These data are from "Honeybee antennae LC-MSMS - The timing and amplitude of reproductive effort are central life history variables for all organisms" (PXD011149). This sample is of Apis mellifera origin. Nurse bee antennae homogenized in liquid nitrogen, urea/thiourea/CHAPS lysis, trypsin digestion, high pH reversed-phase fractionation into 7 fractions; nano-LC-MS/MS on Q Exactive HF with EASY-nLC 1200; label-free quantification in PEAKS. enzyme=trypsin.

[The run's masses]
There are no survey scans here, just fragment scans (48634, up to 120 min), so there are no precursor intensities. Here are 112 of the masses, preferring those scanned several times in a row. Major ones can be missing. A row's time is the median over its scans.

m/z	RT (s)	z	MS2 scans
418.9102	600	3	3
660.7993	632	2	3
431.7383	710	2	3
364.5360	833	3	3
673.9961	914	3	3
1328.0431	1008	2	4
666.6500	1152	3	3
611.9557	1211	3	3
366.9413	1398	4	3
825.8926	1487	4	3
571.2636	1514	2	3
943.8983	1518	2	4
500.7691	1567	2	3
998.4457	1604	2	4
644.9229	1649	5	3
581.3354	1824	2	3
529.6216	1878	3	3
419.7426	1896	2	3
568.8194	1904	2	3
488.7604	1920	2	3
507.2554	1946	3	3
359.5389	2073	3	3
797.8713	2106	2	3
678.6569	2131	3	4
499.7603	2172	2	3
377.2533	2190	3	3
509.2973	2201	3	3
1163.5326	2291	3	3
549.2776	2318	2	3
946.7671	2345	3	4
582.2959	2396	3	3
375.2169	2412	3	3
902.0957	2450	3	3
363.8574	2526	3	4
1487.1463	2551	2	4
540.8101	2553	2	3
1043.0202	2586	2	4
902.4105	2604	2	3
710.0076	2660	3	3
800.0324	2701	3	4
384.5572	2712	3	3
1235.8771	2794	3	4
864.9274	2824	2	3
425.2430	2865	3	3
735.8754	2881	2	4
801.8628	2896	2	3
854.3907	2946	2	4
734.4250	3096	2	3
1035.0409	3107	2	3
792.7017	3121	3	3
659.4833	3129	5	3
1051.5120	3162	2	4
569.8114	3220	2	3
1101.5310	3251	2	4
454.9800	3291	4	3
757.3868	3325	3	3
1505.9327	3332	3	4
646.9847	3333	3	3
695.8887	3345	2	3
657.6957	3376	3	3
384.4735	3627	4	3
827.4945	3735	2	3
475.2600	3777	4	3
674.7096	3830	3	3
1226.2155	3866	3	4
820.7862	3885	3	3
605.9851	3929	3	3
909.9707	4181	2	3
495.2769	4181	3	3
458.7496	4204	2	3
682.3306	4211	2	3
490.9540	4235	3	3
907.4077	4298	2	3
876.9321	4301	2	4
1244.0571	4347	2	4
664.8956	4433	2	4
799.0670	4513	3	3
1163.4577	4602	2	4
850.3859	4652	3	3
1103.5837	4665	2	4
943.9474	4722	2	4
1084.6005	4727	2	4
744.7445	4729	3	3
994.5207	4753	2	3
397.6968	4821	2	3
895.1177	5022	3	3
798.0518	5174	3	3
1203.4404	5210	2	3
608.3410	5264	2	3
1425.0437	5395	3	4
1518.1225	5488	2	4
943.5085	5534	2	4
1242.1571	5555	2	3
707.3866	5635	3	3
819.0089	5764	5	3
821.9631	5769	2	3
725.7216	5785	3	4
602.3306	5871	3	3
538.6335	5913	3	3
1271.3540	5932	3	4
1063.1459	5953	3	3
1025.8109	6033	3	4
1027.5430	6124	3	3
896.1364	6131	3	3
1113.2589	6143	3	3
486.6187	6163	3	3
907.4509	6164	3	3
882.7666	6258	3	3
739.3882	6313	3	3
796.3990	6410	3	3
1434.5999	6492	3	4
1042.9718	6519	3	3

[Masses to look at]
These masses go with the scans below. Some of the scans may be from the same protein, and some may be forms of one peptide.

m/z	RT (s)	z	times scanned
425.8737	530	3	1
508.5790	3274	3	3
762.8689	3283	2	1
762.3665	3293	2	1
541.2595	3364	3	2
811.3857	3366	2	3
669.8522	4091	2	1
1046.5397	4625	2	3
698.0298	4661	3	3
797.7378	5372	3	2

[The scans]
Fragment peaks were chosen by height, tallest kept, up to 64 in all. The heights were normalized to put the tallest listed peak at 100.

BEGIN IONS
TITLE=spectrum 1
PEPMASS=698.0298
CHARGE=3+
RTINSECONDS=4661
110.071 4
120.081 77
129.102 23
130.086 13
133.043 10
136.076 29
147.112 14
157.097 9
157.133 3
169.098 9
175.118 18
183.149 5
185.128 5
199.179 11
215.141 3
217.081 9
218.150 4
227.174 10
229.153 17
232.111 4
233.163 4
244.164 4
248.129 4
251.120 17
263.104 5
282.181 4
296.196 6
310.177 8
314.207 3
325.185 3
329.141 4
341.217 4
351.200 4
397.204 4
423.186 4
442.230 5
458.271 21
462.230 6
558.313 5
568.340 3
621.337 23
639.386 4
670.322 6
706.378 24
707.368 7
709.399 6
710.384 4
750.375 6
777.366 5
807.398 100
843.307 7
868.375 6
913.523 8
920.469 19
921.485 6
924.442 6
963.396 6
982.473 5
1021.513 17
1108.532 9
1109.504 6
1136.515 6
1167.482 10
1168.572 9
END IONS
Fragment ions:
133.043,imm C(cam)
136.076,imm Y
157.133,a2
175.118,y1
185.128,b2
442.230,b4
458.271,y4
621.337,y5
750.375,y6
807.398,y7
Suggested sequence: IAEQIATLC(cam)ATLGEYPSVR [very strong]
Source protein: Protein ROP isoform X1 (LOC412924, A0A7M7IGK8)

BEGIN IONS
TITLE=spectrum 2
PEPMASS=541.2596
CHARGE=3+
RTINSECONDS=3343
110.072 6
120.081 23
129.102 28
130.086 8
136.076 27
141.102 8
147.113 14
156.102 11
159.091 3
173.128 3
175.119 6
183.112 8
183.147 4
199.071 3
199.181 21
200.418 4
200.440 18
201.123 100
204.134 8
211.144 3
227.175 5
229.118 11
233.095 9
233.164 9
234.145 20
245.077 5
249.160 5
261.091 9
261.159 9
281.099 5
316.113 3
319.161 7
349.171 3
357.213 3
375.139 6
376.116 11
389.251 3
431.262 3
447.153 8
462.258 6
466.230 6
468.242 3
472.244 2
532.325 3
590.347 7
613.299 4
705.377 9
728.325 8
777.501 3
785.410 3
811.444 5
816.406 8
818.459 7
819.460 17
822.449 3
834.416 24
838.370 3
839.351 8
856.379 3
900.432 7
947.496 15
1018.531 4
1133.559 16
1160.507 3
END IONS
Fragment ions:
129.102,y1-H2O
130.086,y1-NH3
147.113,y1
201.123,a2
229.118,b2
233.095,internal ME-CO
234.145,y2
245.077,internal ED
261.091,internal ME
316.113,internal EDA
349.171,y3
357.213,internal DKL
376.116,internal MED
447.153,internal MEDA
462.258,y4
590.347,y5
705.377,y6
816.406,y7-H2O
834.416,y7
947.496,y8
1018.531,y9
1133.559,y10
1160.507,b10
Suggested sequence: DIMEDAIEDKLDSK [very strong]
Source protein: Protein ROP isoform X1 (LOC412924, A0A7M7IGK8)

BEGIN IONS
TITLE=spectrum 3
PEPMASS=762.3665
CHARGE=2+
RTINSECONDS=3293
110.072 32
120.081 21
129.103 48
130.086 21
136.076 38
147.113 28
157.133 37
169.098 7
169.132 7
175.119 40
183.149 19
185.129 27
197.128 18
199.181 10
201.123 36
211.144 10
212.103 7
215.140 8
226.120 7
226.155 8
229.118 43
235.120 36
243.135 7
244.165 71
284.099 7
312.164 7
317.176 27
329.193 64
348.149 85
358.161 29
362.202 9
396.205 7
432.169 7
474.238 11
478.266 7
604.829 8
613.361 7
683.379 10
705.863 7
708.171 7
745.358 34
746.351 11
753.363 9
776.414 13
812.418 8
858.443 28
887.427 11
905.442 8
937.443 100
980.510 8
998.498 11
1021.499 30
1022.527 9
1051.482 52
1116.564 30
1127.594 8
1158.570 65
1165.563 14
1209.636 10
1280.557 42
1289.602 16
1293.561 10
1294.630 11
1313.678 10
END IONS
Fragment ions:
110.072,imm H
120.081,imm F
136.076,imm Y
175.119,y1
235.120,b2
312.164,y3-NH3
329.193,y3
348.149,b3-H2O
432.169,internal MHY
745.358,y7
753.363,precursor-H2O++
858.443,y8
1021.499,y9
1158.570,y10
1289.602,y11
Suggested sequence: HPMHYLPFGDGPR [very strong]
Source protein: LOW QUALITY PROTEIN: uncharacterized protein LOC412936 (LOC412936, A0A7M7MT23)

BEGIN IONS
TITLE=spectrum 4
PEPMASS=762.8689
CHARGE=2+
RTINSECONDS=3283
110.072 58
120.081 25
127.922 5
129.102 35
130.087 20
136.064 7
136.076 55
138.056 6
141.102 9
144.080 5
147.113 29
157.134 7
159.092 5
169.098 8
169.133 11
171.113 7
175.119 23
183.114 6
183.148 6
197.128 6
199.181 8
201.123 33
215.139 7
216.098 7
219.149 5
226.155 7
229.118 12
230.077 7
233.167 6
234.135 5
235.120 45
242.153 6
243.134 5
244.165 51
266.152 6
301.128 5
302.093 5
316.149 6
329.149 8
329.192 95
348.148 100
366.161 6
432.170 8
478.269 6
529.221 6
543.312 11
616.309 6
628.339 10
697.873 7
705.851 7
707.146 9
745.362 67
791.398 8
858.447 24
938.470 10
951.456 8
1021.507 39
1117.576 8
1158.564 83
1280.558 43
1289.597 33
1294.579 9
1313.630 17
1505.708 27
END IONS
Fragment ions:
110.072,imm H
120.081,imm F
136.076,imm Y
175.119,y1
230.077,internal GDG
235.120,b2
301.128,internal HY
316.149,y6-NH3++
329.192,y3
348.148,b3-H2O
366.161,b3
432.170,internal MHY
529.221,internal PMHY
745.362,y7
858.447,y8
1021.507,y9
1158.564,y10
1289.597,y11
Suggested sequence: HPMHYLPFGDGPR at M+1 [very strong]
Source protein: LOW QUALITY PROTEIN: uncharacterized protein LOC412936 (LOC412936, A0A7M7MT23)

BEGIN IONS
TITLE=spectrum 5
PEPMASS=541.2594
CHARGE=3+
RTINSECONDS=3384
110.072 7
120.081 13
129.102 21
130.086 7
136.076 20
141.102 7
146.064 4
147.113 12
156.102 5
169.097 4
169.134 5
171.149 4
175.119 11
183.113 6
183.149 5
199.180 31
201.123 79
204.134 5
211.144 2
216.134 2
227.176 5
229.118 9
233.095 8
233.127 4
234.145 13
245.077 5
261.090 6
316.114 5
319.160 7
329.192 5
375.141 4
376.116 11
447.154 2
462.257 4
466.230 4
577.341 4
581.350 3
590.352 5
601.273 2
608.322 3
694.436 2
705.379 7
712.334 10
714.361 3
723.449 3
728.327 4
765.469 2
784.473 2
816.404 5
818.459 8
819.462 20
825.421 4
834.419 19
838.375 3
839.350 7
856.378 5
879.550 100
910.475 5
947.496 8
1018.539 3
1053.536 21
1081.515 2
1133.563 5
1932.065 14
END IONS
The same precursor as scan 2. Recurring here: that scan's y2, y4, y5, y6, y7, y8, y9 and y10.
Fragment ions:
129.102,y1-H2O
130.086,y1-NH3
147.113,y1
201.123,a2
216.134,y2-H2O
229.118,b2
234.145,y2
316.114,internal EDA
376.116,internal MED
447.154,internal MEDA
462.257,y4
590.352,y5
705.379,y6
816.404,y7-H2O
834.419,y7
947.496,y8
1018.539,y9
1133.563,y10
Suggested sequence: DIMEDAIEDKLDSK [very strong]
Source protein: Protein ROP isoform X1 (LOC412924, A0A7M7IGK8)

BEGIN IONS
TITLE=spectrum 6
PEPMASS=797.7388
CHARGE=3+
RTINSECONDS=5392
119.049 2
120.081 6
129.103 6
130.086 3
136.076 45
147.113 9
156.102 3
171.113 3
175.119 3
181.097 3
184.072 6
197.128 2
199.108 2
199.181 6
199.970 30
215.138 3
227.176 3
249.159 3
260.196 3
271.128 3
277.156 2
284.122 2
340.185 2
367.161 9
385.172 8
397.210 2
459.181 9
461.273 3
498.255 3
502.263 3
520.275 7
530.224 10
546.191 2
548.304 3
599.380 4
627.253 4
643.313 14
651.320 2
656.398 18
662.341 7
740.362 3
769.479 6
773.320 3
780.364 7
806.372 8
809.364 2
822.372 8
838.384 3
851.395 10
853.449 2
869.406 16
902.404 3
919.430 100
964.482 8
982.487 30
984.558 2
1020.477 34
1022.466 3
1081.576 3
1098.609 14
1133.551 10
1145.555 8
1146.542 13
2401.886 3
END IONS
Fragment ions:
129.103,y1-H2O
130.086,y1-NH3
136.076,imm Y
147.113,y1
197.128,internal IT-H2O
199.108,a2
199.181,internal LI-CO
215.138,internal IT
227.176,internal LI
249.159,internal IY-CO
277.156,internal IY
340.185,b3
461.273,y4
520.275,b5-H2O
530.224,internal PTMEA
548.304,y5
643.313,internal PTMEAI
651.320,b6-H2O
662.341,y6
780.364,b7-H2O
822.372,y7
851.395,b8-H2O
869.406,b8
902.404,y8-NH3
919.430,y8
964.482,b9-H2O
982.487,b9
1020.477,y9
1133.551,y10
1145.555,b10
Suggested sequence: EPLPTMEAIYLITPC(cam)NSSVQK [very strong]
Source protein: Protein ROP isoform X1 (LOC412924, A0A7M7IGK8)

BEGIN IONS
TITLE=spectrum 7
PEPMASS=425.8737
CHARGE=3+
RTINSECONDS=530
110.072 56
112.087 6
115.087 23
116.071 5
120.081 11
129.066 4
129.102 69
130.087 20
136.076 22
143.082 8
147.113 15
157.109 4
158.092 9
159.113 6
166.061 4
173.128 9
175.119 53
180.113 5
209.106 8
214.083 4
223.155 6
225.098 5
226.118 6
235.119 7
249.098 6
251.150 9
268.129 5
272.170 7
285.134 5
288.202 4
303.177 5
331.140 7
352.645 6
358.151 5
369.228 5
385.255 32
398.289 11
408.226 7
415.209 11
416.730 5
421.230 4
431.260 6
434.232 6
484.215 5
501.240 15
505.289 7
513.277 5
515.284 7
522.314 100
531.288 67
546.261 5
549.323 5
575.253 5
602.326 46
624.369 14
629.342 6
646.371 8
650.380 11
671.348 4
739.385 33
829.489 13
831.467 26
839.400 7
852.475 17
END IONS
Fragment ions:
110.072,imm H
112.087,imm R-NH3
115.087,a2
136.076,imm Y
143.082,b2
157.109,y1-H2O
158.092,y1-NH3
175.119,y1
209.106,y4-NH3++
358.151,internal GYH
434.232,y4
513.277,y5-H2O
531.288,y5
602.326,y6
739.385,y7
Suggested sequence: AASSGYHAPTSAR [very strong]
Source protein: Protein ROP isoform X1 (LOC412924, A0A7M7IGK8)

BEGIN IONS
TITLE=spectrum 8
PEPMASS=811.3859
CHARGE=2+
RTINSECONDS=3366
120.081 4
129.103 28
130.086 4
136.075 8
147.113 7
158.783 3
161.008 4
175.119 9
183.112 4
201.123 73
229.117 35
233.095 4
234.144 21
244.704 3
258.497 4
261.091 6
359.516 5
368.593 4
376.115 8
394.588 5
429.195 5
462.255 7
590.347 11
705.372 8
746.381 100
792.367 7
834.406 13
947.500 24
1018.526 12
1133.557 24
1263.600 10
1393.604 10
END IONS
The same neutral mass as scan 2, in a different charge state and at about the same time. Shared peaks include that scan's y2, y4, y5, y6, y7, y8, y9 and y10.
Fragment ions:
129.103,y1-H2O
130.086,y1-NH3
147.113,y1
201.123,a2
229.117,b2
233.095,internal ME-CO
234.144,y2
261.091,internal ME
376.115,internal MED
429.195,internal EDAI
462.255,y4
590.347,y5
705.372,y6
834.406,y7
947.500,y8
1018.526,y9
1133.557,y10
Suggested sequence: DIMEDAIEDKLDSK [very strong]
Source protein: Protein ROP isoform X1 (LOC412924, A0A7M7IGK8)

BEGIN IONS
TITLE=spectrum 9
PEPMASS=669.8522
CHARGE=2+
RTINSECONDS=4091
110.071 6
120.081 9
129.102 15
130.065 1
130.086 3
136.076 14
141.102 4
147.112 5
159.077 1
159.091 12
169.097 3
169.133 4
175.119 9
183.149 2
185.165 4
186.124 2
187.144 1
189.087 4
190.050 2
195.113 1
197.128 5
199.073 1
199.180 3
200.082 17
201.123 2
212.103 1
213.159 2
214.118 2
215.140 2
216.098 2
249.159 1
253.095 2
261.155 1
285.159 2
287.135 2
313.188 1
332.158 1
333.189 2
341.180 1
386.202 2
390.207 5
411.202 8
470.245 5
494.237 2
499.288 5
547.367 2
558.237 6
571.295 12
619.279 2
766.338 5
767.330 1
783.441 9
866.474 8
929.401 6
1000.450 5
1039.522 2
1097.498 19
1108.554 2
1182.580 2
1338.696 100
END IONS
Fragment ions: no ion series assigned
Suggested sequence: no reliable match

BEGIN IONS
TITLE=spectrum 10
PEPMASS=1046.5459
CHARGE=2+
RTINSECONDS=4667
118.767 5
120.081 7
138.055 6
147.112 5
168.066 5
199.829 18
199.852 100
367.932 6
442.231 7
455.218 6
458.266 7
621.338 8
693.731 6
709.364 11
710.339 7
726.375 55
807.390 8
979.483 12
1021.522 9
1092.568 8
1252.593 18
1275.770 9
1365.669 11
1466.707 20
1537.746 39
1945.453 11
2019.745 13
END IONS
Same neutral mass as scan 1, in a different charge state and at about the same time. Shared peaks include that scan's b4, y4, y5 and y7.
Fragment ions:
442.231,b4
458.266,y4
621.338,y5
807.390,y7
1021.522,y9
1092.568,y10
1252.593,y11
1365.669,y12
1466.707,y13
1537.746,y14
Suggested sequence: IAEQIATLC(cam)ATLGEYPSVR [very strong]
Source protein: Protein ROP isoform X1 (LOC412924, A0A7M7IGK8)

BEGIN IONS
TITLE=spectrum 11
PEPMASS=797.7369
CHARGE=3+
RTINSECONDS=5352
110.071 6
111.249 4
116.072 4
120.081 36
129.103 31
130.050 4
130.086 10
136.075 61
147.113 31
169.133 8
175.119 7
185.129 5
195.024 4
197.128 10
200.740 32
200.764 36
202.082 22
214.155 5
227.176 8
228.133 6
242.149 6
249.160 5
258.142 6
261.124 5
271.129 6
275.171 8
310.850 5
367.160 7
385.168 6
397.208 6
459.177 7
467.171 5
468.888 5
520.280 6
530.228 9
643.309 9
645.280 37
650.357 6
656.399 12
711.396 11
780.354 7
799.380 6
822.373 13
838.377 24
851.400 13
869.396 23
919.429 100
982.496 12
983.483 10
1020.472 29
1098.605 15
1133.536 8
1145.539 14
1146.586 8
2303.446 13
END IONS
Same precursor as scan 6. The peaks in common include that scan's b8, b9, b10, y1, y7, y8 and y9.
Fragment ions:
129.103,y1-H2O
130.086,y1-NH3
136.075,imm Y
147.113,y1
185.129,internal AI
202.082,internal NS
227.176,internal LI
228.133,internal VQ
258.142,y2-NH3
275.171,y2
520.280,b5-H2O
530.228,internal PTMEA
643.309,internal PTMEAI
780.354,b7-H2O
822.373,y7
851.400,b8-H2O
869.396,b8
919.429,y8
982.496,b9
1020.472,y9
1145.539,b10
Suggested sequence: EPLPTMEAIYLITPC(cam)NSSVQK [strong]
Source protein: Protein ROP isoform X1 (LOC412924, A0A7M7IGK8)

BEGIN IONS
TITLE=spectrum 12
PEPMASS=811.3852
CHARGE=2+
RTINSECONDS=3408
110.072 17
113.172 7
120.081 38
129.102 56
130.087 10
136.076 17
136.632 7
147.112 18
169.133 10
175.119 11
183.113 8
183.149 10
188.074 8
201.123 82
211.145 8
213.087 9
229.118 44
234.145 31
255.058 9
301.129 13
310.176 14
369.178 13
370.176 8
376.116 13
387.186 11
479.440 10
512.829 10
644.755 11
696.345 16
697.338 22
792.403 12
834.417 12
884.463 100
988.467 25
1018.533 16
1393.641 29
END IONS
The same neutral mass as scan 5, at another charge and at about the same time. Recurring here: scan 5's b2, y1, y2, y7 and y9.
Fragment ions:
129.102,y1-H2O
130.087,y1-NH3
147.112,y1
201.123,a2
229.118,b2
234.145,y2
376.116,internal MED
697.338,y12++
834.417,y7
1018.533,y9
1393.641,y12
Suggested sequence: DIMEDAIEDKLDSK [strong]
Source protein: Protein ROP isoform X1 (LOC412924, A0A7M7IGK8)

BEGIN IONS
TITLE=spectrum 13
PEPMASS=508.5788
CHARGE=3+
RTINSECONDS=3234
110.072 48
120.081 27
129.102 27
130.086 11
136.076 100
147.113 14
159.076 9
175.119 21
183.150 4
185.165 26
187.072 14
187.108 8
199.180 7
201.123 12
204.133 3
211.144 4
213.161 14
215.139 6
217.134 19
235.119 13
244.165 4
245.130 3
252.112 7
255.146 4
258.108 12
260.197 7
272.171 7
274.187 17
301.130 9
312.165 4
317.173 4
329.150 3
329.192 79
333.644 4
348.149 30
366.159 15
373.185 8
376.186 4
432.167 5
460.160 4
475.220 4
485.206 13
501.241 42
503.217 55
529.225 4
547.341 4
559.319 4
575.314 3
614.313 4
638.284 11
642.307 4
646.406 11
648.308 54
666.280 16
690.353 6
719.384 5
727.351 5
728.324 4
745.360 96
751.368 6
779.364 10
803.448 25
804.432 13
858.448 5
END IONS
The same neutral mass as scan 3, at another charge. Recurring here: that scan's b2, y1, y3, y7 and y8.
Fragment ions:
110.072,imm H
120.081,imm F
136.076,imm Y
175.119,y1
183.150,internal LP-CO
211.144,internal LP
217.134,internal PF-CO
235.119,b2
245.130,internal PF
252.112,b4++
255.146,y2-NH3
272.171,y2
301.130,internal HY
312.165,y3-NH3
329.192,y3
333.644,b5++
348.149,b3-H2O
366.159,b3
373.185,y7++
432.167,internal MHY
475.220,a4
485.206,b4-H2O
501.241,y5
503.217,b4
529.225,internal PMHY
638.284,a5
642.307,internal PMHYL
648.308,y6
666.280,b5
727.351,y7-H2O
745.360,y7
751.368,a6
779.364,b6
858.448,y8
Suggested sequence: HPMHYLPFGDGPR [very strong]
Source protein: LOW QUALITY PROTEIN: uncharacterized protein LOC412936 (LOC412936, A0A7M7MT23)

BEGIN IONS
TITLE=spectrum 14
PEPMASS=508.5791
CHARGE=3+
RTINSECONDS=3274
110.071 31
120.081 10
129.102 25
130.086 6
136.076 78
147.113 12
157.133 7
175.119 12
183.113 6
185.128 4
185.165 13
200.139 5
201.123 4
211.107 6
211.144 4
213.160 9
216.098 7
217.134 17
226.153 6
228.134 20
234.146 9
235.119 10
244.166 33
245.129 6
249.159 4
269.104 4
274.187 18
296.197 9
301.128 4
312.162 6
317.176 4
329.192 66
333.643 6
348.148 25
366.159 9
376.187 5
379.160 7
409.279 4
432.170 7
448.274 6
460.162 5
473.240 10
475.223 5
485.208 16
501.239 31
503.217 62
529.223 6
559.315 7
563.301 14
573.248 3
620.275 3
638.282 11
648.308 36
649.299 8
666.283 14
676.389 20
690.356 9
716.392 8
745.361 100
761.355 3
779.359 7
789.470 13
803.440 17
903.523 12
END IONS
Same precursor as scan 13. The peaks in common include scan 13's b5, b5++, b6, y1, y3, y5, y6 and y7.
Fragment ions:
110.071,imm H
120.081,imm F
136.076,imm Y
175.119,y1
211.144,internal LP
217.134,internal PF-CO
235.119,b2
245.129,internal PF
269.104,internal MH
301.128,internal HY
312.162,y3-NH3
329.192,y3
333.643,b5++
348.148,b3-H2O
366.159,b3
432.170,internal MHY
475.223,a4
485.208,b4-H2O
501.239,y5
503.217,b4
529.223,internal PMHY
638.282,a5
648.308,y6
666.283,b5
745.361,y7
761.355,b6-H2O
779.359,b6
Suggested sequence: HPMHYLPFGDGPR [very strong]
Source protein: LOW QUALITY PROTEIN: uncharacterized protein LOC412936 (LOC412936, A0A7M7MT23)

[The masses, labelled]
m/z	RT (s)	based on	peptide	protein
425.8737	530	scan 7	AASSGYHAPTSAR	Protein ROP isoform X1 (A0A7M7IGK8)
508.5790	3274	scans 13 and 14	HPMHYLPFGDGPR	LOW QUALITY PROTEIN: uncharacterized protein LOC412936 (A0A7M7MT23)
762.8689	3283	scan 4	HPMHYLPFGDGPR at M+1	LOW QUALITY PROTEIN: uncharacterized protein LOC412936 (A0A7M7MT23)
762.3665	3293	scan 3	HPMHYLPFGDGPR	LOW QUALITY PROTEIN: uncharacterized protein LOC412936 (A0A7M7MT23)
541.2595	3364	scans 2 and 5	DIMEDAIEDKLDSK	Protein ROP isoform X1 (A0A7M7IGK8)
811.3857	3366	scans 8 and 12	DIMEDAIEDKLDSK	Protein ROP isoform X1 (A0A7M7IGK8)
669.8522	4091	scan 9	unlabelled	-
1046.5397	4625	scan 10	IAEQIATLC(cam)ATLGEYPSVR	Protein ROP isoform X1 (A0A7M7IGK8)
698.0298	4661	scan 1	IAEQIATLC(cam)ATLGEYPSVR	Protein ROP isoform X1 (A0A7M7IGK8)
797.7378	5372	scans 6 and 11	EPLPTMEAIYLITPC(cam)NSSVQK	Protein ROP isoform X1 (A0A7M7IGK8)

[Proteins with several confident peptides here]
- Scans 1, 2, 5, 6, 7, 8, 10, 11 and 12: 4 peptides of Protein ROP isoform X1 (LOC412924, A0A7M7IGK8). These scans cover residues 66-86, 172-190, 482-495 and 504-516 of its 585 residues.